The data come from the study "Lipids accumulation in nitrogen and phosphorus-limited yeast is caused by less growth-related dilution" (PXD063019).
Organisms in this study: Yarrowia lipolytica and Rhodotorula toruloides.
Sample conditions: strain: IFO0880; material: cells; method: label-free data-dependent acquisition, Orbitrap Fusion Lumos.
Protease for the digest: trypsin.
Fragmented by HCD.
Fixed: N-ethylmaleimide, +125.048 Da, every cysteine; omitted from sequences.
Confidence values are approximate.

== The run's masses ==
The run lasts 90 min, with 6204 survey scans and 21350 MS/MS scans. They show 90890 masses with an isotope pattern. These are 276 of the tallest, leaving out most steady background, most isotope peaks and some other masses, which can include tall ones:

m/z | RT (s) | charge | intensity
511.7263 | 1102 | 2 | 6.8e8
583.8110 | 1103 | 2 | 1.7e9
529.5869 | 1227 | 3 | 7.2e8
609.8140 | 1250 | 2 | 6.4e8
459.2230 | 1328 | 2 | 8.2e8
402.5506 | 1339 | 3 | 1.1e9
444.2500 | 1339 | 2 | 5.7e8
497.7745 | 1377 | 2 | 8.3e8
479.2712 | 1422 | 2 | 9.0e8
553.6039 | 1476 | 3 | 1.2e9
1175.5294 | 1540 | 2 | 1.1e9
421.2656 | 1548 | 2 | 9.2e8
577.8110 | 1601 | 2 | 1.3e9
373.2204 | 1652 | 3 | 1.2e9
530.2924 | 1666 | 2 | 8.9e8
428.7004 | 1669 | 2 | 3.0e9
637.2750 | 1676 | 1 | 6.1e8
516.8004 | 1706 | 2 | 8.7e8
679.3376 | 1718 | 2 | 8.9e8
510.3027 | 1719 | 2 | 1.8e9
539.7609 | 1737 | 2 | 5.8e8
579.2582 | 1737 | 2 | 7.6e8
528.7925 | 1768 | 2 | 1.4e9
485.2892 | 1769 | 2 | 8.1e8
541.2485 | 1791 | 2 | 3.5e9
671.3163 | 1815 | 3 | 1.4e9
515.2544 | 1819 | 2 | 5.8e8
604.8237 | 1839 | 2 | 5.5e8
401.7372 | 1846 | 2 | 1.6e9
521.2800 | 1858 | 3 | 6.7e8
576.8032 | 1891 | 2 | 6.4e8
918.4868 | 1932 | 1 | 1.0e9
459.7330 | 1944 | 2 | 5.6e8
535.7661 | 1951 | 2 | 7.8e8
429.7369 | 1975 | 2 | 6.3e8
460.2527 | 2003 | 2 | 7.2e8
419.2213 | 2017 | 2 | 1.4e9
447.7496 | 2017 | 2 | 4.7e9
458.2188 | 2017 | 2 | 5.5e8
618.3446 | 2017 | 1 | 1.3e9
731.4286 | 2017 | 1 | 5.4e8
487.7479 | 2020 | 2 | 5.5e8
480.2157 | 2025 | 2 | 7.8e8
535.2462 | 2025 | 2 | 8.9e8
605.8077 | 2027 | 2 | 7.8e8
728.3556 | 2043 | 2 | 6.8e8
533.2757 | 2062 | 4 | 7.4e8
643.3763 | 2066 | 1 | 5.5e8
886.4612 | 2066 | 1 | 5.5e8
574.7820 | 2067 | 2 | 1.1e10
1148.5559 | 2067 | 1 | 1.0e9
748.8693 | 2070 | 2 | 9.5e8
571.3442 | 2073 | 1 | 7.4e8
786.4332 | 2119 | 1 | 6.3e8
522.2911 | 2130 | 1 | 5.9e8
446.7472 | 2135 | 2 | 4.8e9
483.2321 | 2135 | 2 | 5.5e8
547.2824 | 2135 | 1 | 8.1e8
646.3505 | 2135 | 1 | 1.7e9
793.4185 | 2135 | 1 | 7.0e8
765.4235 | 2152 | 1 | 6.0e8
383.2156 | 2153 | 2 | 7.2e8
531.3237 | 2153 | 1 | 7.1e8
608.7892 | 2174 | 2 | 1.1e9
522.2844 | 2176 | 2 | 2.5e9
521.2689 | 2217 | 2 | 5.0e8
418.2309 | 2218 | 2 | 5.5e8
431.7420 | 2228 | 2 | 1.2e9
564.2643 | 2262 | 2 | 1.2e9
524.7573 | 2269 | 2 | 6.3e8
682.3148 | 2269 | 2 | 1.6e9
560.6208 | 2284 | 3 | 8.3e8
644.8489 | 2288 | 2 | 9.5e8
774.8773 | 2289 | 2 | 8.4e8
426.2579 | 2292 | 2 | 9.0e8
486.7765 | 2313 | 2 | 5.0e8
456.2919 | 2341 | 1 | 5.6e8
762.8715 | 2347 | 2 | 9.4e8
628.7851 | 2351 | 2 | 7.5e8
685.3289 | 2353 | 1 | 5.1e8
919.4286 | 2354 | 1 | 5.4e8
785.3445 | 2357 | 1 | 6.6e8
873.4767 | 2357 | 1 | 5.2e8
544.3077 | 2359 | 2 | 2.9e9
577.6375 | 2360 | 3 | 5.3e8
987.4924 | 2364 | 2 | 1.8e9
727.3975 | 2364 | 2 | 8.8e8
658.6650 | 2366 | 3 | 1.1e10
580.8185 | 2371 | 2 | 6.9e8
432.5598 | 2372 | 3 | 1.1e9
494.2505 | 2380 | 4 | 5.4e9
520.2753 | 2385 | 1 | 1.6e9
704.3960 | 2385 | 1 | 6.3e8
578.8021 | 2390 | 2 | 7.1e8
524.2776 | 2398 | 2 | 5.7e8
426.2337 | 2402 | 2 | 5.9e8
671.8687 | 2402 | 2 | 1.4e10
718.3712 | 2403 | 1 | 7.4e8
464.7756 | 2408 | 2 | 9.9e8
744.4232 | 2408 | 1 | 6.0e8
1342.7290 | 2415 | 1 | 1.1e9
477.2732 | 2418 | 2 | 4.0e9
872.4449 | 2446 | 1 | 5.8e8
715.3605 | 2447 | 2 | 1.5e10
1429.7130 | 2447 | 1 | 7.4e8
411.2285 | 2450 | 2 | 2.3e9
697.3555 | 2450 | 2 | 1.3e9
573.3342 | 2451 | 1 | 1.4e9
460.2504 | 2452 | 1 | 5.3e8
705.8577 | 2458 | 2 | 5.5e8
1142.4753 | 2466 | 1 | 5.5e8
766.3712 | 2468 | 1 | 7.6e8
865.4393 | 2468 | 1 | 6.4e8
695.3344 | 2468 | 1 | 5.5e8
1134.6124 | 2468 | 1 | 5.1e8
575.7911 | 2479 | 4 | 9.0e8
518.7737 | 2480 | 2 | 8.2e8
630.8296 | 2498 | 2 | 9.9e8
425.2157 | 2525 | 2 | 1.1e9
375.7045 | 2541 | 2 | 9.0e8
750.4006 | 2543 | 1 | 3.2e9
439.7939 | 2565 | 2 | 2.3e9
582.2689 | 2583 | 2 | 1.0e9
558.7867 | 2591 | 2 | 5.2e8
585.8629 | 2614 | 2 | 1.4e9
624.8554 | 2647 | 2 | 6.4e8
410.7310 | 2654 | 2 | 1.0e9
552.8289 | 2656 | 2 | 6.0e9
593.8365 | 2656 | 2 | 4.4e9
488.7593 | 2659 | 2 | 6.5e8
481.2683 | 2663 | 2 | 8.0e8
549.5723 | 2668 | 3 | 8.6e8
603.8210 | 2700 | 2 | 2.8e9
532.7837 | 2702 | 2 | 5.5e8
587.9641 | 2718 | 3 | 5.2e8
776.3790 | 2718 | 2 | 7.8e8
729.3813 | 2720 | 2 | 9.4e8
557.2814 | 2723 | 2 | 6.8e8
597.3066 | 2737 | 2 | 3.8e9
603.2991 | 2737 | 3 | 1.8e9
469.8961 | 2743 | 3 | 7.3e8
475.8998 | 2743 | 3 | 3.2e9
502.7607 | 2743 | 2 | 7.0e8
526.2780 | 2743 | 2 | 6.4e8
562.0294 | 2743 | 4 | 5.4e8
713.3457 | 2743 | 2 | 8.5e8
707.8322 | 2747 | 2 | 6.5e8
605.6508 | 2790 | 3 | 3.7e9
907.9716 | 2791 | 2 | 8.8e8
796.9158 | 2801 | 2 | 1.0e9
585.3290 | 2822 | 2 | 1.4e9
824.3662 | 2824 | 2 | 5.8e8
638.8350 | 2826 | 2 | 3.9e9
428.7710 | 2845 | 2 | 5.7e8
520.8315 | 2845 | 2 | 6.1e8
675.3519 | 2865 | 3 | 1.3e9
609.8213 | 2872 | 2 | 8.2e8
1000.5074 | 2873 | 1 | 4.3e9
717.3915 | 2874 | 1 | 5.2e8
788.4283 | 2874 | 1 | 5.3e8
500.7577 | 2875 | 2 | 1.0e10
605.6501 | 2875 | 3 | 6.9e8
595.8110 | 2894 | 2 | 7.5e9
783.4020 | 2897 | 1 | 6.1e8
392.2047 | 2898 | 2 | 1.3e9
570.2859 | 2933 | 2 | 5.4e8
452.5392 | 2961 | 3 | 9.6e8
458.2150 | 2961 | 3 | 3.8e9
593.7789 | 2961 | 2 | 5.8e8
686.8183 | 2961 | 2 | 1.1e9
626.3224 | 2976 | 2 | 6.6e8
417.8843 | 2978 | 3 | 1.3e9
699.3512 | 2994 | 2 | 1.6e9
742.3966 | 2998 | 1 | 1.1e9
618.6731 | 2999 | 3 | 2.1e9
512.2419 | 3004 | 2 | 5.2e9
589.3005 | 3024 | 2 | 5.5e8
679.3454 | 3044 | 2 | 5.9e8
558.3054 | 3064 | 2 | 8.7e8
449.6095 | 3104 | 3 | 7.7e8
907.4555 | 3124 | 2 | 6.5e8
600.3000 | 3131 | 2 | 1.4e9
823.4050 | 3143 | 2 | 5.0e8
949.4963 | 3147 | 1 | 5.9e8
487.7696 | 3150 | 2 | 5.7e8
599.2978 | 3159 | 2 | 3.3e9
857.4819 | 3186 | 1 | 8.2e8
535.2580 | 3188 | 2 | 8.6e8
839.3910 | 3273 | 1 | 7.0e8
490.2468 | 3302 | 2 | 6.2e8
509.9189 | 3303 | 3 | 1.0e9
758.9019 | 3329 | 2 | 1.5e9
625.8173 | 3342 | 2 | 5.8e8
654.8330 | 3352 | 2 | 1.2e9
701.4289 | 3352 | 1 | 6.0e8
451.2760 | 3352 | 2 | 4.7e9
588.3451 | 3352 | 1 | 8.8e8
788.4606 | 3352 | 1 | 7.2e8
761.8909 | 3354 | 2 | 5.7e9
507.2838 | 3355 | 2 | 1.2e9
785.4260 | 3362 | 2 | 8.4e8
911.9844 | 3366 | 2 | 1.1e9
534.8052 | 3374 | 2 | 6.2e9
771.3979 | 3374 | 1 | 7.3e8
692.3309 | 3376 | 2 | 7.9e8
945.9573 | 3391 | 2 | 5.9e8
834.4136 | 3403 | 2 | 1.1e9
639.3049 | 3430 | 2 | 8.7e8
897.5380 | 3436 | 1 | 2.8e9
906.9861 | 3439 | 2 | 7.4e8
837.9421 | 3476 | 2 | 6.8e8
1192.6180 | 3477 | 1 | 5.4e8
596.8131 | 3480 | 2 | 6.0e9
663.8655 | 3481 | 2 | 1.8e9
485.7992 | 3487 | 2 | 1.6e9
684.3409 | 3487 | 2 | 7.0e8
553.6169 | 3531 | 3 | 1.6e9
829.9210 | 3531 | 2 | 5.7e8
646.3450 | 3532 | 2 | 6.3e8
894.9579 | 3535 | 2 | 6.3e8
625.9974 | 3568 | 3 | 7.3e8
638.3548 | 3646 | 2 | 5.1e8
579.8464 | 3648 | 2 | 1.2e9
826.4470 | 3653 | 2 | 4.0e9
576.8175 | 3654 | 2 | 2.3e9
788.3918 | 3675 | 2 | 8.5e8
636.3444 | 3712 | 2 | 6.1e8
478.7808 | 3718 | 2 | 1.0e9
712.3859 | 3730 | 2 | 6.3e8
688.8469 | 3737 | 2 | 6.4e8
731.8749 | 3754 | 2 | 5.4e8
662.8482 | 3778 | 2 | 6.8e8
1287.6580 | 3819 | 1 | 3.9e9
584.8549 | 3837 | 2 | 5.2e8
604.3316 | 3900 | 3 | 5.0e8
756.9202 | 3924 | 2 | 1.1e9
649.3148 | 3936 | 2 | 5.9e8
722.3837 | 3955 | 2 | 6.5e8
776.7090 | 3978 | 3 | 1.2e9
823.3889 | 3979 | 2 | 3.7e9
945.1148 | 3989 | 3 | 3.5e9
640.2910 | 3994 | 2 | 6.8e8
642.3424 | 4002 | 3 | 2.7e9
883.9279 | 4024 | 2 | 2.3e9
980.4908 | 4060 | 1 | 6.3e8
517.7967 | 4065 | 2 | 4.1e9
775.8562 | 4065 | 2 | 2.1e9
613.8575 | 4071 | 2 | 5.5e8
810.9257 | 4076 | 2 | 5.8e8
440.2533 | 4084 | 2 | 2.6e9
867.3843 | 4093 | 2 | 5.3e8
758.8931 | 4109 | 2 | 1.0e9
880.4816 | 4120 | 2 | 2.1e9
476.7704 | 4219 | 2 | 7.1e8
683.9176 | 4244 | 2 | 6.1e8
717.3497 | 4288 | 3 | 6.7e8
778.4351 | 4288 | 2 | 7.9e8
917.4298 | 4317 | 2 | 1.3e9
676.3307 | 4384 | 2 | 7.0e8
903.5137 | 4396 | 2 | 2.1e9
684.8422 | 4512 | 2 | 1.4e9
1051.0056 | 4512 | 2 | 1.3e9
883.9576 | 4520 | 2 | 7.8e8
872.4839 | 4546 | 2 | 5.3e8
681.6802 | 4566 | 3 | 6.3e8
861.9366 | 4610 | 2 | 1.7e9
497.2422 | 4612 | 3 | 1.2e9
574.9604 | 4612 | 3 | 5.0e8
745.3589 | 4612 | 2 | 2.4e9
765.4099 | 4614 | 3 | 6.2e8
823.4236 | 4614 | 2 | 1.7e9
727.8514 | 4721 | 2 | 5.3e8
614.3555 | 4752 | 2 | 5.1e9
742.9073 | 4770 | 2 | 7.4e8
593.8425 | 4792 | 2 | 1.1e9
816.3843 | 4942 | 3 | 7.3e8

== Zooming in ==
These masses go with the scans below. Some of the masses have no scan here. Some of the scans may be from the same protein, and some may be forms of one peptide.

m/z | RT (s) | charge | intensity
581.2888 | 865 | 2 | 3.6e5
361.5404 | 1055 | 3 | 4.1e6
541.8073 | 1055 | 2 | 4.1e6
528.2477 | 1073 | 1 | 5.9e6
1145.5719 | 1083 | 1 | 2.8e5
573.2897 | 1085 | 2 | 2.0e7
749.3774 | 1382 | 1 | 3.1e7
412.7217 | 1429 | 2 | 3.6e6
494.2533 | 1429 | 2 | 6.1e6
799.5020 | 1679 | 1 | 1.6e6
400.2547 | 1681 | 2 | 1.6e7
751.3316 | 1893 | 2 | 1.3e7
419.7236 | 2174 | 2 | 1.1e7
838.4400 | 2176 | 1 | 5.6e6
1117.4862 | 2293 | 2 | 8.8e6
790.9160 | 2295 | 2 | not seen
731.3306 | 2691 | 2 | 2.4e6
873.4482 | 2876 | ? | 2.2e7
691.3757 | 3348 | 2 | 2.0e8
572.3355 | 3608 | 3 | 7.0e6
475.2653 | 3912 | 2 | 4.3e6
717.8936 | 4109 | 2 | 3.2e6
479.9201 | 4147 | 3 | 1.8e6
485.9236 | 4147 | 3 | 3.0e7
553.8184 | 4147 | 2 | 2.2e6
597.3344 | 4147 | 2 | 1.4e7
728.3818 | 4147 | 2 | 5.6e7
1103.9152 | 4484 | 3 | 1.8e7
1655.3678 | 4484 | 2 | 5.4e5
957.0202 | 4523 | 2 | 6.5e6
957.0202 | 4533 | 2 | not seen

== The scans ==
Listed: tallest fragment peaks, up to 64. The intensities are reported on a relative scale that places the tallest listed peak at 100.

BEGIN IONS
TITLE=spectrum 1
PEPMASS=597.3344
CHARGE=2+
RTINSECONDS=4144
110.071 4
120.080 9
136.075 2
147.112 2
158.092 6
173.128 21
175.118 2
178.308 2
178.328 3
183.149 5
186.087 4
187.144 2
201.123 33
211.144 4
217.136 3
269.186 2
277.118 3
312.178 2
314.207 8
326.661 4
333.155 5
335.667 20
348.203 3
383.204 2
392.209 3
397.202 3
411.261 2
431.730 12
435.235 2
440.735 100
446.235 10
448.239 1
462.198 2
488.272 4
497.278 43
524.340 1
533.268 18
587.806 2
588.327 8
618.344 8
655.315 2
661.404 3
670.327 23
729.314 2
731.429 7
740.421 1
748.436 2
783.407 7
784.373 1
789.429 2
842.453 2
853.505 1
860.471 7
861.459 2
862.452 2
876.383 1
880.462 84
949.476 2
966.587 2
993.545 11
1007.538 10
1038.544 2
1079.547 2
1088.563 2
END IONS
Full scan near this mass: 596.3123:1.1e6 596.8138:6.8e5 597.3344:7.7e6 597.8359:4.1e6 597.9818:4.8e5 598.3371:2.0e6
Sequences that fit: {"SILPLHSPSSR": 0.99}
Source protein: BY PROTMAP: gi|472584268|gb|EMS21874.1| cystathionine beta-synthase (Beta-thionase) [Rhodosporidium toruloides NP11] gi|647394406|emb|CDR35635.1| RHTO0S01e03752g1_1 [Rhodosporidium toruloides] (FGENESH: predicted gene_10.192, A0A0K3CIK4)
What each peak is: y8^2 (440.735); y8 (880.462); y9^2 (497.278); b2 (201.123); y6 (670.327); a2 (173.128); y6^2 (335.667); y5 (533.268); y8-H2O^2 (431.730); y9 (993.545); y4 (446.235); b3 (314.207); precursor-H2O^2 (588.327); y7 (783.407); y1-NH3 (158.092); int LP-CO (183.149); imm H (110.071); y6-H2O^2 (326.661); int LP (211.144); y9-H2O^2 (488.272); int PLH (348.203); y7^2 (392.209); b6 (661.404); b7 (748.436); b4 (411.261); y8-H2O (862.452); y1 (175.118); y7-H2O^2 (383.204); int PLHS (435.235); b5 (524.340)

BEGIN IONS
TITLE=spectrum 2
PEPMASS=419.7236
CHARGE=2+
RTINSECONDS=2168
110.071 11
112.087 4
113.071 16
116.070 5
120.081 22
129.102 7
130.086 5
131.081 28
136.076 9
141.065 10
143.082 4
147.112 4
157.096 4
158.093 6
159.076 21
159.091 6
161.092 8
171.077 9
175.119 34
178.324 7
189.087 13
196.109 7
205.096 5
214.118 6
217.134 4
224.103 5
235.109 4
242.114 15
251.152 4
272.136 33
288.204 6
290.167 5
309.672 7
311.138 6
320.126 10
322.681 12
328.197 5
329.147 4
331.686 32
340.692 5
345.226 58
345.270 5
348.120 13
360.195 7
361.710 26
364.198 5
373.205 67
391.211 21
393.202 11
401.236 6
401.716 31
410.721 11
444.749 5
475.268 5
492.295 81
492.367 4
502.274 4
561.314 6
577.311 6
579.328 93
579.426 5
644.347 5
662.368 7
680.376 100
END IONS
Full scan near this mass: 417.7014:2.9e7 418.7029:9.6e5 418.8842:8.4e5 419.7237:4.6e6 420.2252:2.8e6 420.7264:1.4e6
Sequences that fit: {"GTTSFGLR": 0.98}
Source protein: Ribosomal protein L37 (FGENESH: predicted gene_1.338, A0A0K3C732)
What each peak is: y6 (680.376); y5 (579.328); y4 (492.295); y3 (345.226); y1 (175.119); y6-H2O^2 (331.686); a2 (131.081); imm F (120.081); b2 (159.076); y7^2 (391.211); b3-H2O (242.114); int TS (189.087); precursor-H2O^2 (410.721); b2-H2O (141.065); int TS-H2O (171.077); int TS-CO (161.092); y6-H2O (662.368); y1-NH3 (158.093); y5-H2O (561.314); y2 (288.204); y3-NH3 (328.197); y5^2 (290.167); y6^2 (340.692); y4-NH3 (475.268); int FG (205.096); imm R-NH3 (112.087); b4-H2O (329.147); int SF (235.109)

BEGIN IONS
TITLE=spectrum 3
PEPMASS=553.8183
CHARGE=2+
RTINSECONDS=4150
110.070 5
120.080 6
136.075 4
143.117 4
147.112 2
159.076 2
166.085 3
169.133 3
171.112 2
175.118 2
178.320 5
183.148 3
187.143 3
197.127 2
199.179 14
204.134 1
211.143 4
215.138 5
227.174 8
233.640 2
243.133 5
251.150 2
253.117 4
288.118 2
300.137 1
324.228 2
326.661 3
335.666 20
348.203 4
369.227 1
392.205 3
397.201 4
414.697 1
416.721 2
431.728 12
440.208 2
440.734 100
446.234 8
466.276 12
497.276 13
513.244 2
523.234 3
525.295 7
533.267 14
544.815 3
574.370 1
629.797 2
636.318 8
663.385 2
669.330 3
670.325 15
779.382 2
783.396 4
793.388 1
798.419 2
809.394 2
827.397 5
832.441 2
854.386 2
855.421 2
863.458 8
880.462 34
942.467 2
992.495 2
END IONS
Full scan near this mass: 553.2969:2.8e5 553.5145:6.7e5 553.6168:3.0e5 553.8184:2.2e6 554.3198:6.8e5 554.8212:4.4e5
Compared with scan 1, this peptide measures about 87.03 Da lighter. The two peak together, so the shorter may have broken off the longer in the ion source. The peaks in common include that scan's y4, y5, y6, y6^2, y7^2, y8, y8^2 and y9^2. Moved by the same mass: that scan's b3 to 227.174 (b2 here), b4 to 324.228 (b3 here), b6 to 574.370 (b5 here).
Sequences that fit: {"ILPLHSPSSR": 0.99}
Source protein: BY PROTMAP: gi|472584268|gb|EMS21874.1| cystathionine beta-synthase (Beta-thionase) [Rhodosporidium toruloides NP11] gi|647394406|emb|CDR35635.1| RHTO0S01e03752g1_1 [Rhodosporidium toruloides] (FGENESH: predicted gene_10.192, A0A0K3CIK4)
What each peak is: y8^2 (440.734); y8 (880.462); y6^2 (335.666); y6 (670.325); a2 (199.179); y5 (533.267); y9^2 (497.276); y8-H2O^2 (431.728); y4 (446.234); b2 (227.174); imm H (110.070); int LP (211.143); int PLH (348.203); y6-H2O^2 (326.661); int LP-CO (183.148); precursor-H2O^2 (544.815); y7^2 (392.205); y1 (175.118); b3 (324.228); int LH (251.150); b5 (574.370)

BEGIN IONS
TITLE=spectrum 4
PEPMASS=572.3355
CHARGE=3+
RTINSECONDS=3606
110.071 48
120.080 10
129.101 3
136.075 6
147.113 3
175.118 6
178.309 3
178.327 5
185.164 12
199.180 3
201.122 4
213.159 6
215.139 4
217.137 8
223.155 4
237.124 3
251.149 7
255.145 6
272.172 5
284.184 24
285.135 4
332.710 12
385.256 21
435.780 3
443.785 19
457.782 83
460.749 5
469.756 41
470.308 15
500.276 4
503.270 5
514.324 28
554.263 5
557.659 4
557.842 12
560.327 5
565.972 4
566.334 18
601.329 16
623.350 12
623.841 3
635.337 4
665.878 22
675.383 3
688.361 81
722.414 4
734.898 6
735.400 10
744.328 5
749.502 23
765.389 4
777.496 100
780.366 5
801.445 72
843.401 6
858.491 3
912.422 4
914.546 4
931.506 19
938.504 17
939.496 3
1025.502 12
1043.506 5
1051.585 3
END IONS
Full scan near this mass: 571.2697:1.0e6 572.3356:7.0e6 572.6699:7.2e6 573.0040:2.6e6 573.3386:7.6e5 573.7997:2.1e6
Sequences that fit: {"TRVLPPLHLSTDLPR": 0.99}
Source protein: Uncharacterized protein (AAT19DRAFT_9327, A0A2T0A1U9)
What each peak is: b7 (777.496); b8^2 (457.782); y6 (688.361); y7 (801.445); imm H (110.071); y8^2 (469.756); b9^2 (514.324); b5^2 (284.184); a7 (749.502); b12^2 (665.878); y3 (385.256); precursor-H2O^3 (566.334); y8 (938.504); y5 (601.329); b4 (470.308); int VL-CO (185.164); y11^2 (623.350); b6^2 (332.710); b10^2 (557.842); int LH (251.149); int VL (213.159); y1 (175.118); y2-NH3 (255.145); y2 (272.172); y8-H2O^2 (460.749); b13^2 (722.414); int LS (201.122); int LH-CO (223.155); y9 (1051.585)

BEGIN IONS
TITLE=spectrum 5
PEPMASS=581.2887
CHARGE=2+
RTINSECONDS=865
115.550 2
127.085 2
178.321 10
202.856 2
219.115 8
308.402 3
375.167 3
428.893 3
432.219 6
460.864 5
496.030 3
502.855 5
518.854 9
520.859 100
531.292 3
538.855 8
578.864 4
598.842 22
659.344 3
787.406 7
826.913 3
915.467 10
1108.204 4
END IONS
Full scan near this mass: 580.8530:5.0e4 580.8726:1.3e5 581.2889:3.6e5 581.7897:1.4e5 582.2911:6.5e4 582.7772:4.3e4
Sequences that fit: {"M[Oxidation]VQQQVEQR": 0.99}
Source protein: Uncharacterized protein (AAT19DRAFT_9327, A0A2T0A1U9)
What each peak is: y7 (915.467); a2 (219.115); y6 (787.406); y3 (432.219); y5 (659.344); y4 (531.292); b3 (375.167)

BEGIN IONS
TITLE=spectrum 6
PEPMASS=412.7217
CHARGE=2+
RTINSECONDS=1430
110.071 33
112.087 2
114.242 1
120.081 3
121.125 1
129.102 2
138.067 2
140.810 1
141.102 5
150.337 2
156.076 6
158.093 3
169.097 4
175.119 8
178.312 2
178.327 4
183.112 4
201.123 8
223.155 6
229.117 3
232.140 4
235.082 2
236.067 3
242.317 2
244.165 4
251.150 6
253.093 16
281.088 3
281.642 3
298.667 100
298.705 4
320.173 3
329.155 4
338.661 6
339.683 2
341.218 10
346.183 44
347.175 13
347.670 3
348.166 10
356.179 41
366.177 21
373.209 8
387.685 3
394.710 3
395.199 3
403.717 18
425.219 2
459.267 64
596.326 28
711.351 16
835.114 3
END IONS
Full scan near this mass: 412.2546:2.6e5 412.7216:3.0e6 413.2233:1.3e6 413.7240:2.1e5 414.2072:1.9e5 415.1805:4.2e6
Sequences that fit: {"LDHINGR": 0.99}
Source protein: Zinc finger protein, U4/U6.U5 tri-snRNP component SNU23 (Rt10032_c04g1834, A0A511KBS2)
What each peak is: y5^2 (298.667); y4 (459.267); y3 (346.183); y6^2 (356.179); imm H (110.071); y5 (596.326); b3 (366.177); precursor-H2O^2 (403.717); int DH (253.093); y6 (711.351); y6-H2O^2 (347.175); b3-H2O (348.166); y1 (175.119); a2 (201.123); int HI-CO (223.155); int HI (251.150); y3-NH3 (329.155); y2 (232.140); b2 (229.117); y6-NH3^2 (347.670); y1-NH3 (158.093); imm R-NH3 (112.087)

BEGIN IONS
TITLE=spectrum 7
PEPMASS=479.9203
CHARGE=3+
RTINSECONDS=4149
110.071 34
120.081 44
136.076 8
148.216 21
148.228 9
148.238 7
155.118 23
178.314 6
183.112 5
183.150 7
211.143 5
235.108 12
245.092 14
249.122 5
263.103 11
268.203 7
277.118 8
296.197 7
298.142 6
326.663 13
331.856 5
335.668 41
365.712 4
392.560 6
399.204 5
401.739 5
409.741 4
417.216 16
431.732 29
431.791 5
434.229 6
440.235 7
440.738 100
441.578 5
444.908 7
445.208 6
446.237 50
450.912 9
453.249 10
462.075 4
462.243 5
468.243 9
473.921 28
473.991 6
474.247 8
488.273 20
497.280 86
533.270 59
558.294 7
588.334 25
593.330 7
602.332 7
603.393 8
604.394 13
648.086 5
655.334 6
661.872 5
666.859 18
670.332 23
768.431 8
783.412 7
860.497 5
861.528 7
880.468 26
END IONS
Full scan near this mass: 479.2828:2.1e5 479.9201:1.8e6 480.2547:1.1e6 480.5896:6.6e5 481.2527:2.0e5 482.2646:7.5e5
Against scan 1, the neutral mass is about 244.08 Da heavier. The two peak together, so the shorter may have broken off the longer in the ion source. Recurring here: scan 1's y4, y5, y6, y6^2, y7, y8, y8^2 and y9^2. Shifted by that mass: that scan's b2 to 445.208 (b4 here), b3 to 558.294 (b5 here), b5 to 768.431 (b7 here).
Sequences that fit: {"DFS[Dehydrated]ILPLHSPSSR": 0.85}
Source protein: BY PROTMAP: gi|472584268|gb|EMS21874.1| cystathionine beta-synthase (Beta-thionase) [Rhodosporidium toruloides NP11] gi|647394406|emb|CDR35635.1| RHTO0S01e03752g1_1 [Rhodosporidium toruloides] (FGENESH: predicted gene_10.192, A0A0K3CIK4)
What each peak is: y8^2 (440.738); y9^2 (497.280); y5 (533.270); y4 (446.237); imm F (120.081); y6^2 (335.668); imm H (110.071); y8-H2O^2 (431.732); precursor-H2O^3 (473.921); y8 (880.468); y11^2 (588.334); int S[Dehydrated]I-CO (155.118); y6 (670.332); y9-H2O^2 (488.273); a4 (417.216); b2-H2O (245.092); y6-H2O^2 (326.663); a2 (235.108); b2 (263.103); b8^2 (453.249); b7 (768.431); precursor-NH3^3 (474.247); y7 (783.412); b5 (558.294); int S[Dehydrated]IL (296.197); int LP-CO (183.150); y11^3 (392.560); b4 (445.208); int LP (211.143); y12^2 (661.872); y12^3 (441.578); int S[Dehydrated]I (183.112)

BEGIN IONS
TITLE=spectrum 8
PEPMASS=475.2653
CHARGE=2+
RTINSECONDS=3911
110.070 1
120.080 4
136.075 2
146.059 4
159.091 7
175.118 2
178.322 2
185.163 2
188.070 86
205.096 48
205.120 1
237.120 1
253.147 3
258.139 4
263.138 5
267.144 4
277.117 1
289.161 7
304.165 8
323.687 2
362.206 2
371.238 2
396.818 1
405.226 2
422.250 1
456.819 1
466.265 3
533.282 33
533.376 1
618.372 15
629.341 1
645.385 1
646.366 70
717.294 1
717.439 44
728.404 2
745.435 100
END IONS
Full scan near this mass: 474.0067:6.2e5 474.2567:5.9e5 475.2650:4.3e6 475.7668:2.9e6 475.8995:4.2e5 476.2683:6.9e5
Sequences that fit: {"RFTQLVW": 0.45, "RTFQLVW": 0.35}
The peaks leave doubt about the order of one residue pair.
Source protein: RHTO0S10e07536g1_1 (RHTO0S_10e07536g, A0A061B5Q5), if the peptide is right
What each peak is (first sequence): b6 (745.435); b5 (646.366); y1 (205.096); a6 (717.439); b4 (533.282); a5 (618.372); y2 (304.165); imm W (159.091); b4^2 (267.144); imm F (120.080); b4-H2O^2 (258.139); precursor-H2O^2 (466.265); b5^2 (323.687); b3 (405.226); b6-NH3 (728.404); b5-NH3 (629.341)

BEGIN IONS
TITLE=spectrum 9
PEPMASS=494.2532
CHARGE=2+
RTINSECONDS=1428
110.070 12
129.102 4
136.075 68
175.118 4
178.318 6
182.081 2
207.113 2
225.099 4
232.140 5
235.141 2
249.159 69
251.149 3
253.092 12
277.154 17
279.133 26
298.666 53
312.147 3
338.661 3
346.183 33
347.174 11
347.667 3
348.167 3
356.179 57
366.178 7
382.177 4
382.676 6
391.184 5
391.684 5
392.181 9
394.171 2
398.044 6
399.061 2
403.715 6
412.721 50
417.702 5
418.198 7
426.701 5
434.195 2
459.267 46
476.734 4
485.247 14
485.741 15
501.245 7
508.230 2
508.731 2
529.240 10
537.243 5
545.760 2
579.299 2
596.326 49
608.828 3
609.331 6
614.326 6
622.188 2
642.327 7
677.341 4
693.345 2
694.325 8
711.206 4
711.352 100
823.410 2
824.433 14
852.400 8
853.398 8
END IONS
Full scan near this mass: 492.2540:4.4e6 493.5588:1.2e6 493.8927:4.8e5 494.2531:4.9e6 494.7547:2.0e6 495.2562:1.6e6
Relative to scan 6, this peptide measures about 163.06 Da heavier. The two peak together, so the shorter may have broken off the longer in the ion source. Shared peaks include that scan's y1, y2, y3, y4, y5, y5^2, y6 and y6^2. Moved by the same mass: scan 6's b2 to 392.181 (b3 here), b3 to 529.240 (b4 here).
Sequences that fit: {"YLDHINGR": 0.99}
Source protein: Zinc finger protein, U4/U6.U5 tri-snRNP component SNU23 (Rt10032_c04g1834, A0A511KBS2)
What each peak is: y6 (711.352); a2 (249.159); imm Y (136.075); y6^2 (356.179); y5^2 (298.666); y7^2 (412.721); y5 (596.326); y4 (459.267); y3 (346.183); b2 (277.154); precursor-NH3^2 (485.741); y7 (824.433); precursor-H2O^2 (485.247); imm H (110.070); int DH (253.092); y6-H2O^2 (347.174); b4 (529.240); b3 (392.181); y6-NH3 (694.325); a4 (501.245); int LDH (366.178); b5 (642.327); y7-H2O^2 (403.715); a5 (614.326); y2 (232.140); y1 (175.118); int DH-CO (225.099); int HI (251.149); y6-NH3^2 (347.667); y5-NH3 (579.299); y6-H2O (693.345)

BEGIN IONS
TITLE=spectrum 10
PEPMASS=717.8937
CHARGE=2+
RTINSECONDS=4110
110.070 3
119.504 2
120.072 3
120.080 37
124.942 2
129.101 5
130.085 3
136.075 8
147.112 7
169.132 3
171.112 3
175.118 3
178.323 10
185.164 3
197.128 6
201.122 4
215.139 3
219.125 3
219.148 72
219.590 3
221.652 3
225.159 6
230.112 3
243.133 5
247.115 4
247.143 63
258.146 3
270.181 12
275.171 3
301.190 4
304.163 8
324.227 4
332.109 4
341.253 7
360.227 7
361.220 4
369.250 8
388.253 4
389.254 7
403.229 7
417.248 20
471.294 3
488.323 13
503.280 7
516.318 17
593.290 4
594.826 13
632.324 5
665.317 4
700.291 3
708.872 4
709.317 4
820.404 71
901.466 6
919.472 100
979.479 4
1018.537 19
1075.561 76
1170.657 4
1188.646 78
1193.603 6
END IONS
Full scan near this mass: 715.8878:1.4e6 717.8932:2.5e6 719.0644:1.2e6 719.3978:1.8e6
Sequences that fit: {"FVLGVVTSEDLQK": 0.99}
Source protein: BY PROTMAP: gi|472584268|gb|EMS21874.1| cystathionine beta-synthase (Beta-thionase) [Rhodosporidium toruloides NP11] gi|647394406|emb|CDR35635.1| RHTO0S01e03752g1_1 [Rhodosporidium toruloides] (FGENESH: predicted gene_10.192, A0A0K3CIK4)
What each peak is: y8 (919.472); y11 (1188.646); y10 (1075.561); a2 (219.148); y7 (820.404); b2 (247.143); imm F (120.080); b4 (417.248); y9 (1018.537); b5 (516.318); a5 (488.323); y11^2 (594.826); int VLG (270.181); int VLGV (369.250); b3 (360.227); y1 (147.112); y4 (503.280); a4 (389.254); y8-H2O (901.466); y5 (632.324); y1-H2O (129.101); y3 (388.253); int SED (332.109); int VT (201.122); y2 (275.171); int LG (171.112); y2-NH3 (258.146); y1-NH3 (130.085)

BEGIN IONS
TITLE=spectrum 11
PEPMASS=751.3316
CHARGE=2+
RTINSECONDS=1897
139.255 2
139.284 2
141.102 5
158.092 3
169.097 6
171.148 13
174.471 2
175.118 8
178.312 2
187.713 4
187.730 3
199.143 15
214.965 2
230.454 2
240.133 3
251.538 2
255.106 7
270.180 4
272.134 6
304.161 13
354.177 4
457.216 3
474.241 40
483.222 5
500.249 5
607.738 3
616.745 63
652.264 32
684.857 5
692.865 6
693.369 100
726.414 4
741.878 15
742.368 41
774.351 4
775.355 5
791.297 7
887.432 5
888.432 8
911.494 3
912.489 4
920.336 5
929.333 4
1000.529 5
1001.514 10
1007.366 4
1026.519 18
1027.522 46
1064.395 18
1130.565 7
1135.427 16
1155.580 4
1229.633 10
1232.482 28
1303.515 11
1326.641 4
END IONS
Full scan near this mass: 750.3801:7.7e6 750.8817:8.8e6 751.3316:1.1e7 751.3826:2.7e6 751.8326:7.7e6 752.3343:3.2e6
Sequences that fit: {"VVAPAGSEGCSDER": 0.99}
Source protein: BY PROTMAP: gi|342321538|gb|EGU13471.1| Pirin domain-containing protein [Rhodotorula glutinis ATCC 204091] (FGENESH: predicted gene_8.289, A0A0K3CHY7)
What each peak is: y11^2 (616.745); y12^2 (652.264); y11 (1232.482); y9 (1064.395); y10 (1135.427); b2 (199.143); y2 (304.161); a2 (171.148); y12 (1303.515); y1 (175.118); y6 (791.297); int AP (169.097); int AP-CO (141.102); y7 (920.336); b3 (270.180); y8 (1007.366); y11-H2O^2 (607.738); int APA (240.133); y1-NH3 (158.092)

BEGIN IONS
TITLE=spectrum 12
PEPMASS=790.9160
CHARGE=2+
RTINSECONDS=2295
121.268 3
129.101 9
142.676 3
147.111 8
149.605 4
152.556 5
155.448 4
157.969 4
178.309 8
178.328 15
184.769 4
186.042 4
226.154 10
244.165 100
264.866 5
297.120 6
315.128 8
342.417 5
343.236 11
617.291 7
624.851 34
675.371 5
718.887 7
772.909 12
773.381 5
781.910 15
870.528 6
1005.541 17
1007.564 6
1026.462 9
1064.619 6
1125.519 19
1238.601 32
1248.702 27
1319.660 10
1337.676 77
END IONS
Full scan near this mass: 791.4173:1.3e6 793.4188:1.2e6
Sequences that fit: no reliable match

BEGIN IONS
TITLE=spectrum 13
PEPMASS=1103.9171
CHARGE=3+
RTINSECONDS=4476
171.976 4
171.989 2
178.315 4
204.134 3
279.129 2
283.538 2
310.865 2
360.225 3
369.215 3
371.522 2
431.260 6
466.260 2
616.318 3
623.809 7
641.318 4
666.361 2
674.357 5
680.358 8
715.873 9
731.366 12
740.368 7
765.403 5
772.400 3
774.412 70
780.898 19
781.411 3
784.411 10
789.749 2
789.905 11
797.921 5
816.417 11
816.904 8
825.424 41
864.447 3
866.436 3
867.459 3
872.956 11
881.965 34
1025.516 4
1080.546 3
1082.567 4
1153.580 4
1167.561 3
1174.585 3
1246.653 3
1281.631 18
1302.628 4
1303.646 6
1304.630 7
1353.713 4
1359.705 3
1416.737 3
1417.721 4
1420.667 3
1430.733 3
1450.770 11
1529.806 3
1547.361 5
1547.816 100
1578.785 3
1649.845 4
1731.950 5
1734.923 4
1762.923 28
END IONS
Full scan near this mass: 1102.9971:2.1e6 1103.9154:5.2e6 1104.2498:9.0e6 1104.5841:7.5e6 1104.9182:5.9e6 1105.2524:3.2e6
Sequences that fit: {"RFPTNPAPAQSNPTVALPPSLAGSAAGTAQHLAV": 0.90}
Source protein: BY PROTMAP: gi|472584268|gb|EMS21874.1| cystathionine beta-synthase (Beta-thionase) [Rhodosporidium toruloides NP11] gi|647394406|emb|CDR35635.1| RHTO0S01e03752g1_1 [Rhodosporidium toruloides] (FGENESH: predicted gene_10.192, A0A0K3CIK4)
What each peak is: y17 (1547.816); y17^2 (774.412); b16^2 (825.424); b17^2 (881.965); b17 (1762.923); b15-H2O^2 (780.898); b12 (1281.631); b14-H2O^2 (731.366); b15^2 (789.905); b16-H2O^2 (816.417); b17-H2O^2 (872.956); y16 (1450.770); b7 (784.411); b16-NH3^2 (816.904); b14^2 (740.368); y19 (1731.950); y17-H2O^2 (765.403); y13 (1153.580); y12 (1082.567); a17 (1734.923); y15 (1353.713); b12^2 (641.318); b16 (1649.845); y17-H2O (1529.806); b8-NH3 (864.447); b10 (1080.546); int PTVA (369.215); b5 (616.318); b15 (1578.785); y9 (867.459)
Likely also present: MYDSYEIEDGEVVGWAGVGK [z=2] - y2 (204.134); y4 (360.225); y5 (431.260); y7 (674.357); y13 (1302.628)

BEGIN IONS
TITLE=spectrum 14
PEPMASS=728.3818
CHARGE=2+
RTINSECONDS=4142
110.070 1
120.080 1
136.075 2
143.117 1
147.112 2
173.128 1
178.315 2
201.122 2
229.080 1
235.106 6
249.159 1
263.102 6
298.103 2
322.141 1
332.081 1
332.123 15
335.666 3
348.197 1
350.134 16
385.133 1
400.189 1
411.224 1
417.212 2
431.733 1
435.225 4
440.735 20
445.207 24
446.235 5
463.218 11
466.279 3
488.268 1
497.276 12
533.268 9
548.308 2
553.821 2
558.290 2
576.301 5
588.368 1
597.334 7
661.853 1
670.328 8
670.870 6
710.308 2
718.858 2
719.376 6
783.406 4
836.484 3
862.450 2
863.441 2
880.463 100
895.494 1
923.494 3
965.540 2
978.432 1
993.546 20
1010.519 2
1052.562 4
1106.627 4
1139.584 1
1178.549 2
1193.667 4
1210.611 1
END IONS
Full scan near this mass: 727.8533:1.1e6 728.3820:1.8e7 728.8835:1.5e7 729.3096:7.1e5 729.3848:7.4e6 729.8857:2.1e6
Relative to scan 7, this peptide measures about 18.01 Da heavier. Recurring here: that scan's y4, y5, y6, y6^2, y7, y8, y8^2 and y9^2. Moved by the same mass, divided by the ion's charge: that scan's b4 to 463.218, b5 to 576.301, y11^2 to 597.334, y12^2 to 670.870.
Sequences that fit: {"DFSILPLHSPSSR": 0.99}
Source protein: BY PROTMAP: gi|472584268|gb|EMS21874.1| cystathionine beta-synthase (Beta-thionase) [Rhodosporidium toruloides NP11] gi|647394406|emb|CDR35635.1| RHTO0S01e03752g1_1 [Rhodosporidium toruloides] (FGENESH: predicted gene_10.192, A0A0K3CIK4)
What each peak is: y8 (880.463); b4-H2O (445.207); y9 (993.546); y8^2 (440.735); b3 (350.134); b3-H2O (332.123); y9^2 (497.276); b4 (463.218); y5 (533.268); y6 (670.328); y11^2 (597.334); b2 (263.102); y12^2 (670.870); precursor-H2O^2 (719.376); a2 (235.106); b5 (576.301); y4 (446.235); y11 (1193.667); y10 (1106.627); y7 (783.406); a4 (435.225); y6^2 (335.666); b8 (923.494); b5-H2O (558.290); y10^2 (553.821); b9 (1010.519); a5 (548.308); y8-NH3 (863.441); int SI (201.122); y8-H2O (862.450); imm F (120.080); int SI-CO (173.128); imm H (110.070); y9-H2O^2 (488.268); y8-H2O^2 (431.733); a3 (322.141)

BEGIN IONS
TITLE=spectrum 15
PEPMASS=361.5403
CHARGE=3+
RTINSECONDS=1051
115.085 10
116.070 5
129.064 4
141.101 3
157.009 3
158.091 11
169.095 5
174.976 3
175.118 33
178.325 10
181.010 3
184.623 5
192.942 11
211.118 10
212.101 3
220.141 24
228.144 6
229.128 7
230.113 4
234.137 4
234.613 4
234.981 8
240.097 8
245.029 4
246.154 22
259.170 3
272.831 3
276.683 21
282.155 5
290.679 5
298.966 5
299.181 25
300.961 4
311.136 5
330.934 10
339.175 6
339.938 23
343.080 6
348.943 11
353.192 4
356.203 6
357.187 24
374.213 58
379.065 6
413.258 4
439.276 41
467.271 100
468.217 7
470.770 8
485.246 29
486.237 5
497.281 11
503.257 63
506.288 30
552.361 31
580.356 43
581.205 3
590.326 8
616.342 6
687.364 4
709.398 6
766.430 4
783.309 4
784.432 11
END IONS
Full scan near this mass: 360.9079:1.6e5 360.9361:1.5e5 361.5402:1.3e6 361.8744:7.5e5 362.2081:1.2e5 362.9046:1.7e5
Sequences that fit: {"AARPALEQAR": 0.99}
Source protein: BY PROTMAP: gi|342318895|gb|EGU10851.1| putative Aif protein [Rhodotorula glutinis ATCC 204091] (FGENESH: predicted gene_15.162, A0A0K3CRB6)
What each peak is: b5 (467.271); y4 (503.257); y3 (374.213); b6 (580.356); a5 (439.276); y1 (175.118); a6 (552.361); y9^2 (506.288); y4-H2O (485.246); b3 (299.181); y3-NH3 (357.187); y2 (246.154); y1-NH3 (158.091); y9-H2O^2 (497.281); y7 (784.432); a2 (115.085); y8^2 (470.770); y2-NH3 (229.128); y5 (616.342); y3-H2O (356.203); y2-H2O (228.144); b7 (709.398); b3-NH3 (282.155); b6^2 (290.679); y4-NH3 (486.237); int PA (169.095); y7-H2O (766.430); b5^2 (234.137); int PA-CO (141.101)

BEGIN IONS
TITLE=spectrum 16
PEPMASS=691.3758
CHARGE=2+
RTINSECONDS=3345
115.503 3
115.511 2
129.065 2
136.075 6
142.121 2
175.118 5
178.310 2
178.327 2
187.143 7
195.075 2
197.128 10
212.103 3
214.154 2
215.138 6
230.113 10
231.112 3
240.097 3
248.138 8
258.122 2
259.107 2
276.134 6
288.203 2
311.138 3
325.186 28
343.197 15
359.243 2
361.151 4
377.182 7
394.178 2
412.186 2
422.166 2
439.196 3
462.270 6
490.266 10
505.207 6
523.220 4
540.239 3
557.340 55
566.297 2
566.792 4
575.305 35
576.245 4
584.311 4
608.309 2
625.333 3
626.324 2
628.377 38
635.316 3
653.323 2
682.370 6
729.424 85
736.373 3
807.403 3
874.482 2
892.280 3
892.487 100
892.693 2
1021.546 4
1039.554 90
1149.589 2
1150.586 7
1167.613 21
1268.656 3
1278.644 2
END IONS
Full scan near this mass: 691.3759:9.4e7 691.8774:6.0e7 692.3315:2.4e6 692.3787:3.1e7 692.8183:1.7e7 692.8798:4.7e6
Sequences that fit: {"LTQFYTAPTAIR": 0.99}
Source protein: Acetyl-coenzyme A synthetase (AAT19DRAFT_14597, A0A2T0A8A9)
What each peak is: y8 (892.487); y9 (1039.554); y7 (729.424); y5 (557.340); y6 (628.377); y10-H2O^2 (575.305); b3-H2O (325.186); y10 (1167.613); b3 (343.197); int TQ (230.113); b4 (490.266); b2-H2O (197.128); int QF-CO (248.138); a2 (187.143); int TQF (377.182); y10-NH3 (1150.586); precursor-H2O^2 (682.370); int QF (276.134); a4 (462.270); imm Y (136.075); b2 (215.138); y1 (175.118); y10^2 (584.311); y9-H2O (1021.546); a5 (625.333); int FY (311.138); int QFY (439.196); b7-H2O (807.403); y11 (1268.656); b5-H2O (635.316); int TQ-H2O (212.103); y8-H2O (874.482); int FYT-H2O (394.178); b5 (653.323); y11-NH3^2 (626.324); int FYT (412.186); y2 (288.203); y3 (359.243)

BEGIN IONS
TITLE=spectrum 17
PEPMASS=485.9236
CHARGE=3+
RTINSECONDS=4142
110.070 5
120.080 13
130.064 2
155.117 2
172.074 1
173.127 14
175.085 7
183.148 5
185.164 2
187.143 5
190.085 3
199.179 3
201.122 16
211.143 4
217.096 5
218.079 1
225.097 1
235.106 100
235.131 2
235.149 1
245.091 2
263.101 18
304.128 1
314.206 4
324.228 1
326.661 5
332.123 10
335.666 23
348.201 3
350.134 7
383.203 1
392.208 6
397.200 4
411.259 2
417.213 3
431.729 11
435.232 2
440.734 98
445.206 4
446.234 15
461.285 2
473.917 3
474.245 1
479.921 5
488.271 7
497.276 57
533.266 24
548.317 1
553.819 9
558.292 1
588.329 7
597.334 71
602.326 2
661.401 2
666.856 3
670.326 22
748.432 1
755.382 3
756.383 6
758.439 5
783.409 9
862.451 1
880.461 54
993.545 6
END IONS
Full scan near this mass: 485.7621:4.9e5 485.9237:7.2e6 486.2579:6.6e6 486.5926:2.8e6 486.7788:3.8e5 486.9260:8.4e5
The same neutral mass as scan 14, in a different charge state and at about the same time. Recurring here: scan 14's y6^2, y7, y8, y8^2, y9, y9^2, y10^2 and y11^2.
Sequences that fit: {"DFSILPLHSPSSR": 0.99}
Source protein: BY PROTMAP: gi|472584268|gb|EMS21874.1| cystathionine beta-synthase (Beta-thionase) [Rhodosporidium toruloides NP11] gi|647394406|emb|CDR35635.1| RHTO0S01e03752g1_1 [Rhodosporidium toruloides] (FGENESH: predicted gene_10.192, A0A0K3CIK4)
What each peak is: a2 (235.106); y8^2 (440.734); y11^2 (597.334); y9^2 (497.276); y8 (880.461); y5 (533.266); y6^2 (335.666); y6 (670.326); b2 (263.101); int SI (201.122); y4 (446.234); int SI-CO (173.127); imm F (120.080); y8-H2O^2 (431.729); b3-H2O (332.123); y10^2 (553.819); y7 (783.409); y11-H2O^2 (588.329); y9-H2O^2 (488.271); b3 (350.134); y9 (993.545); y7^2 (392.208); y6-H2O^2 (326.661); imm H (110.070); int LP-CO (183.148); precursor-H2O^3 (479.921); int LP (211.143); b4-H2O (445.206); int SIL (314.206); int PLH (348.201); int PLHS (435.232); b2-H2O (245.091); int SILP (411.259); int LPLH (461.285); y8-H2O (862.451); y7-H2O^2 (383.203); int HS (225.097); int ILP (324.228); b5-H2O (558.292)

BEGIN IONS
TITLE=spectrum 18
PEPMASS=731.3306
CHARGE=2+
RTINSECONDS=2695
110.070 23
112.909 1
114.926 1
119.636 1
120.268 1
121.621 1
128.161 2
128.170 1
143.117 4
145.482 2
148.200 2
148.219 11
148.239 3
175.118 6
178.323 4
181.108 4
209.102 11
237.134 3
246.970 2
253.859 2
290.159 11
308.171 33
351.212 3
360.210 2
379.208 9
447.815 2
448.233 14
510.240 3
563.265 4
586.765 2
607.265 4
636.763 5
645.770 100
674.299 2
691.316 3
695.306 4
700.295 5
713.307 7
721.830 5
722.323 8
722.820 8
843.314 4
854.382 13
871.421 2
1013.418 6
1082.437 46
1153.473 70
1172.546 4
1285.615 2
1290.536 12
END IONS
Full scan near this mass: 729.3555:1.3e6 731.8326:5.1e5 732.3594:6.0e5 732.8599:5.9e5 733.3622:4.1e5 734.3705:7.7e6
Sequences that fit: no confident match

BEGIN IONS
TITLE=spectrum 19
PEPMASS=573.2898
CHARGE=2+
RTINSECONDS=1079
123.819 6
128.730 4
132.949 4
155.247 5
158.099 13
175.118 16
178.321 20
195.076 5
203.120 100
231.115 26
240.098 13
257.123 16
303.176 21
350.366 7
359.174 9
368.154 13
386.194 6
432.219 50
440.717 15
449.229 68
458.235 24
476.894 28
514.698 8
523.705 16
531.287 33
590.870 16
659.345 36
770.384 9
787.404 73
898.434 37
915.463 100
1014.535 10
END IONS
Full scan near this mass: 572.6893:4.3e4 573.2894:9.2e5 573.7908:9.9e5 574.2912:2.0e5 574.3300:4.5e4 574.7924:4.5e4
Relative to scan 5, this peptide measures about 16.00 Da lighter. Shared peaks include that scan's y3, y4, y5, y6 and y7. Moved by the same mass: scan 5's b3 to 359.174.
Sequences that fit: {"MVQQQVEQR": 0.99}
Source protein: Uncharacterized protein (AAT19DRAFT_9327, A0A2T0A1U9)
What each peak is: a2 (203.120); y7 (915.463); y6 (787.404); y7-H2O^2 (449.229); y3 (432.219); y7-NH3 (898.434); y5 (659.345); y4 (531.287); b2 (231.115); y7^2 (458.235); y2 (303.176); int QQ (257.123); y1 (175.118); y8 (1014.535); y6-NH3 (770.384); b3 (359.174)

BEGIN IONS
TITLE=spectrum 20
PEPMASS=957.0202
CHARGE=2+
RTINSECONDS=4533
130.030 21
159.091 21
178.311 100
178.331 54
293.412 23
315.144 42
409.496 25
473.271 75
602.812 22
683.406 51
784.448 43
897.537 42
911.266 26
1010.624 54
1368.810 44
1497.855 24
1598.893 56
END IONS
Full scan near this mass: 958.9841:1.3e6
Sequences that fit: {"WQTETGSIIITPLPGATK": 0.90}
Source protein: Acetyl-coenzyme A synthetase (AAT19DRAFT_14597, A0A2T0A8A9)
What each peak is: y5 (473.271); y16 (1598.893); y10 (1010.624); y7 (683.406); y14 (1368.810); y8 (784.448); y9 (897.537); b2 (315.144); y15 (1497.855); imm W (159.091)

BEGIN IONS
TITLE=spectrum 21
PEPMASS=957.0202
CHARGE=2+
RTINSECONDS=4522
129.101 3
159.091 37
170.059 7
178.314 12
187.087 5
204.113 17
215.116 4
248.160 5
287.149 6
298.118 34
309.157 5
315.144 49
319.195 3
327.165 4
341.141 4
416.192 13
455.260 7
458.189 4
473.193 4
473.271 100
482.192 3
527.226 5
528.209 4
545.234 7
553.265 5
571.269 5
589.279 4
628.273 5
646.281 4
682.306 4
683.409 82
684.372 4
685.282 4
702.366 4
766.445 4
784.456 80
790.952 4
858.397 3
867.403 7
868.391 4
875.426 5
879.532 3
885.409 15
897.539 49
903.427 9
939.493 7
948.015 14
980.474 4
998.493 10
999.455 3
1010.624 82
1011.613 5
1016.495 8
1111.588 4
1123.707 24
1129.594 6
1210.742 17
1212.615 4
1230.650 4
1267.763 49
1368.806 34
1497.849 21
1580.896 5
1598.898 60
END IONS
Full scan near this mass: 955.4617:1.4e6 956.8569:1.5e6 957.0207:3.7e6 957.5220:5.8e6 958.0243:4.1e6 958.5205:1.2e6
The same precursor as scan 20 and at about the same time. Shared peaks include scan 20's y5, y7, y8, y9, y10, y14, y15 and y16.
Sequences that fit: {"WQTETGSIIITPLPGATK": 0.99}
Source protein: Acetyl-coenzyme A synthetase (AAT19DRAFT_14597, A0A2T0A8A9)
What each peak is: y5 (473.271); y10 (1010.624); y7 (683.409); y8 (784.456); y16 (1598.898); b2 (315.144); y13 (1267.763); y9 (897.539); imm W (159.091); b2-NH3 (298.118); y14 (1368.806); y11 (1123.707); y15 (1497.849); y12 (1210.742); b8-H2O (885.409); precursor-H2O^2 (948.015); b3 (416.192); b9-H2O (998.493); b8 (903.427); b9 (1016.495); y5-H2O (455.260); b4 (545.234); a2 (287.149); b10 (1129.594); y16-H2O (1580.896); y2 (248.160); b4-H2O (527.226); a8 (875.426); b5-H2O (628.273); b10-H2O (1111.588); int PGAT (327.165); y8-H2O (766.445); b4-NH3 (528.209); y16-H2O^2 (790.952); b5 (646.281); b11-H2O (1212.615); y1-H2O (129.101); y9-H2O (879.532); y3 (319.195)

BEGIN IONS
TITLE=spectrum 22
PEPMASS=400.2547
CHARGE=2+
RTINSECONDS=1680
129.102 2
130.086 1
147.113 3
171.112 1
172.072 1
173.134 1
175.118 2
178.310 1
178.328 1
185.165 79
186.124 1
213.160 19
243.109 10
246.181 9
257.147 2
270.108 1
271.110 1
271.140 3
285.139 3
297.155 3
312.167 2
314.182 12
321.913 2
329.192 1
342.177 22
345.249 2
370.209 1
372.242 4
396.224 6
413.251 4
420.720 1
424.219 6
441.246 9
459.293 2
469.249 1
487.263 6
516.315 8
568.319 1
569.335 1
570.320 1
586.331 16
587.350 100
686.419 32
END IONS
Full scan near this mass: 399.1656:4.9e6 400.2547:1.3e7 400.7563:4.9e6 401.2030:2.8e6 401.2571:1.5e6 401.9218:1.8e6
Sequences that fit: {"IVAGNVVK": 0.99}
Source protein: BY PROTMAP: gi|342318895|gb|EGU10851.1| putative Aif protein [Rhodotorula glutinis ATCC 204091] (FGENESH: predicted gene_15.162, A0A0K3CRB6)
What each peak is: y6 (587.350); a2 (185.165); y7 (686.419); int VAGN (342.177); b2 (213.160); int AGN (243.109); y2 (246.181); y5 (516.315); y1 (147.113); int GNV (271.140); y3 (345.249); y1-H2O (129.102); y4 (459.293); int GN (172.072); y1-NH3 (130.086); int GNVV (370.209); y6-NH3 (570.320); int VA (171.112)

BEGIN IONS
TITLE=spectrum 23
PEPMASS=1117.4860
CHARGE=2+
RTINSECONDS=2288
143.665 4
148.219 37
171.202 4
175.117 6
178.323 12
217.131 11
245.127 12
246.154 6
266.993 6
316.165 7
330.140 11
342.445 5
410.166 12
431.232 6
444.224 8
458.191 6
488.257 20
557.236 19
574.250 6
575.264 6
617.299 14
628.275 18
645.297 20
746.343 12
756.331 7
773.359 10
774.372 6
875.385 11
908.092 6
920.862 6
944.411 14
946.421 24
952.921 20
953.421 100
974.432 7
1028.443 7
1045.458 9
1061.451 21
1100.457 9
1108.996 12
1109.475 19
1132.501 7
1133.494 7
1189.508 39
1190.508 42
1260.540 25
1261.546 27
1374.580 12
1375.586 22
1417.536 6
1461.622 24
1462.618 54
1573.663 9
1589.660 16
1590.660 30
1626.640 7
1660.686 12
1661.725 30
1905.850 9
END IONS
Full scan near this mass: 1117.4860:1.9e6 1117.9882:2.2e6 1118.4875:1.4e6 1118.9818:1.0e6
Sequences that fit: {"ASGNPFAQSNAGADAEEEGGQAR": 0.99}
Source protein: BY PROTMAP: gi|342318895|gb|EGU10851.1| putative Aif protein [Rhodotorula glutinis ATCC 204091] (FGENESH: predicted gene_15.162, A0A0K3CRB6)
What each peak is: y12 13C (1190.508); y12 (1189.508); y16 13C (1590.660); y13 13C (1261.546); y13 (1260.540); y15 (1461.622); y9 (946.421); y10 (1061.451); b7 (645.297); y5 (488.257); y19^2 (952.921); b6-NH3 (557.236); b7-NH3 (628.275); y16 (1589.660); y6 (617.299); y19-NH3^2 (944.411); b5-NH3 (410.166); y7 (746.343); y17 (1660.686); y14 (1374.580); int PF (245.127); b4 (330.140); y8 (875.385); b8 (773.359); b11 (1045.458); int PFAQ (444.224); y11 13C (1133.494); b10 (974.432); int PFA (316.165); b11-NH3 (1028.443); y11 (1132.501); b8-NH3 (756.331); y4 (431.232); y1 (175.117); y2 (246.154)

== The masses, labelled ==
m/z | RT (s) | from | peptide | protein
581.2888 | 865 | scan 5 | M[Oxidation]VQQQVEQR | Uncharacterized protein (A0A2T0A1U9)
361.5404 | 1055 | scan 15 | AARPALEQAR | BY PROTMAP: gi|342318895|gb|EGU10851.1| putative Aif protein [Rhodotorula glutinis ATCC 204091] (A0A0K3CRB6)
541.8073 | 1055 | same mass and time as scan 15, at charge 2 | AARPALEQAR | BY PROTMAP: gi|342318895|gb|EGU10851.1| putative Aif protein [Rhodotorula glutinis ATCC 204091] (A0A0K3CRB6)
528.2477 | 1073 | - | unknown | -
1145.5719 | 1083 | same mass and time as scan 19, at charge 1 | MVQQQVEQR | Uncharacterized protein (A0A2T0A1U9)
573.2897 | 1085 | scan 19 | MVQQQVEQR | Uncharacterized protein (A0A2T0A1U9)
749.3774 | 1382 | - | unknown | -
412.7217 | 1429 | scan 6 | LDHINGR | Zinc finger protein, U4/U6.U5 tri-snRNP component SNU23 (A0A511KBS2)
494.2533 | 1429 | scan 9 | YLDHINGR | Zinc finger protein, U4/U6.U5 tri-snRNP component SNU23 (A0A511KBS2)
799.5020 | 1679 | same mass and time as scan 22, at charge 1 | IVAGNVVK | BY PROTMAP: gi|342318895|gb|EGU10851.1| putative Aif protein [Rhodotorula glutinis ATCC 204091] (A0A0K3CRB6)
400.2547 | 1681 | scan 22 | IVAGNVVK | BY PROTMAP: gi|342318895|gb|EGU10851.1| putative Aif protein [Rhodotorula glutinis ATCC 204091] (A0A0K3CRB6)
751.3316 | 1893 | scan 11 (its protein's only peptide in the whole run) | VVAPAGSEGCSDER | BY PROTMAP: gi|342321538|gb|EGU13471.1| Pirin domain-containing protein [Rhodotorula glutinis ATCC 204091] (A0A0K3CHY7) (rests on one peptide)
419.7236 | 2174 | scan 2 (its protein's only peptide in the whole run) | GTTSFGLR | Ribosomal protein L37 (A0A0K3C732) (rests on one peptide)
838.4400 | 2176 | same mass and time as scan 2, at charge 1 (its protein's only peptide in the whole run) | GTTSFGLR | Ribosomal protein L37 (A0A0K3C732) (rests on one peptide)
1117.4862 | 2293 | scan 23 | ASGNPFAQSNAGADAEEEGGQAR | BY PROTMAP: gi|342318895|gb|EGU10851.1| putative Aif protein [Rhodotorula glutinis ATCC 204091] (A0A0K3CRB6)
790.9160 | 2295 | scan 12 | unknown | -
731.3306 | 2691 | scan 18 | unknown | -
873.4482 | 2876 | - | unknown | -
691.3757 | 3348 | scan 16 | LTQFYTAPTAIR | Acetyl-coenzyme A synthetase (A0A2T0A8A9)
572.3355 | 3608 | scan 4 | TRVLPPLHLSTDLPR | Uncharacterized protein (A0A2T0A1U9)
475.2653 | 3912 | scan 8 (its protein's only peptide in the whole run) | RFTQLVW (only a guess) | RHTO0S10e07536g1_1 (A0A061B5Q5), if the peptide is right (rests on one peptide)
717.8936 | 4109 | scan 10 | FVLGVVTSEDLQK | BY PROTMAP: gi|472584268|gb|EMS21874.1| cystathionine beta-synthase (Beta-thionase) [Rhodosporidium toruloides NP11] gi|647394406|emb|CDR35635.1| RHTO0S01e03752g1_1 [Rhodosporidium toruloides] (A0A0K3CIK4)
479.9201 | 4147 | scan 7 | DFS[Dehydrated]ILPLHSPSSR | BY PROTMAP: gi|472584268|gb|EMS21874.1| cystathionine beta-synthase (Beta-thionase) [Rhodosporidium toruloides NP11] gi|647394406|emb|CDR35635.1| RHTO0S01e03752g1_1 [Rhodosporidium toruloides] (A0A0K3CIK4)
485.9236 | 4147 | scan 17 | DFSILPLHSPSSR | BY PROTMAP: gi|472584268|gb|EMS21874.1| cystathionine beta-synthase (Beta-thionase) [Rhodosporidium toruloides NP11] gi|647394406|emb|CDR35635.1| RHTO0S01e03752g1_1 [Rhodosporidium toruloides] (A0A0K3CIK4)
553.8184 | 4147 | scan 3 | ILPLHSPSSR | BY PROTMAP: gi|472584268|gb|EMS21874.1| cystathionine beta-synthase (Beta-thionase) [Rhodosporidium toruloides NP11] gi|647394406|emb|CDR35635.1| RHTO0S01e03752g1_1 [Rhodosporidium toruloides] (A0A0K3CIK4)
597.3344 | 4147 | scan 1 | SILPLHSPSSR | BY PROTMAP: gi|472584268|gb|EMS21874.1| cystathionine beta-synthase (Beta-thionase) [Rhodosporidium toruloides NP11] gi|647394406|emb|CDR35635.1| RHTO0S01e03752g1_1 [Rhodosporidium toruloides] (A0A0K3CIK4)
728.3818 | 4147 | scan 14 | DFSILPLHSPSSR | BY PROTMAP: gi|472584268|gb|EMS21874.1| cystathionine beta-synthase (Beta-thionase) [Rhodosporidium toruloides NP11] gi|647394406|emb|CDR35635.1| RHTO0S01e03752g1_1 [Rhodosporidium toruloides] (A0A0K3CIK4)
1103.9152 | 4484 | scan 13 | RFPTNPAPAQSNPTVALPPSLAGSAAGTAQHLAV | BY PROTMAP: gi|472584268|gb|EMS21874.1| cystathionine beta-synthase (Beta-thionase) [Rhodosporidium toruloides NP11] gi|647394406|emb|CDR35635.1| RHTO0S01e03752g1_1 [Rhodosporidium toruloides] (A0A0K3CIK4)
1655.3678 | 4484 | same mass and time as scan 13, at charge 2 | RFPTNPAPAQSNPTVALPPSLAGSAAGTAQHLAV | BY PROTMAP: gi|472584268|gb|EMS21874.1| cystathionine beta-synthase (Beta-thionase) [Rhodosporidium toruloides NP11] gi|647394406|emb|CDR35635.1| RHTO0S01e03752g1_1 [Rhodosporidium toruloides] (A0A0K3CIK4)
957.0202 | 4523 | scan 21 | WQTETGSIIITPLPGATK | Acetyl-coenzyme A synthetase (A0A2T0A8A9)
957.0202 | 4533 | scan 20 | WQTETGSIIITPLPGATK | Acetyl-coenzyme A synthetase (A0A2T0A8A9)

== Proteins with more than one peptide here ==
- Scans 1, 3, 7, 10, 13, 14 and 17: 5 peptides of BY PROTMAP: gi|472584268|gb|EMS21874.1| cystathionine beta-synthase (Beta-thionase) [Rhodosporidium toruloides NP11] gi|647394406|emb|CDR35635.1| RHTO0S01e03752g1_1 [Rhodosporidium toruloides] (FGENESH: predicted gene_10.192, A0A0K3CIK4). These scans cover residues 37-49, 145-157 and 162-195 of its 195 residues.
- Scans 4, 5 and 19: 2 peptides of Uncharacterized protein (AAT19DRAFT_9327, A0A2T0A1U9). These scans cover residues 264-278 and 484-492 of its 500 residues.
- Scans 6 and 9: 2 peptides of Zinc finger protein, U4/U6.U5 tri-snRNP component SNU23 (Rt10032_c04g1834, A0A511KBS2). These scans cover residues 117-124 of its 226 residues.
- Scans 15, 22 and 23: 3 peptides of BY PROTMAP: gi|342318895|gb|EGU10851.1| putative Aif protein [Rhodotorula glutinis ATCC 204091] (FGENESH: predicted gene_15.162, A0A0K3CRB6). These scans cover residues 42-64 and 447-464 of its 545 residues.
- Scans 16, 20 and 21: 2 peptides of Acetyl-coenzyme A synthetase (AAT19DRAFT_14597, A0A2T0A8A9). These scans cover residues 357-368 and 420-437 of its 660 residues.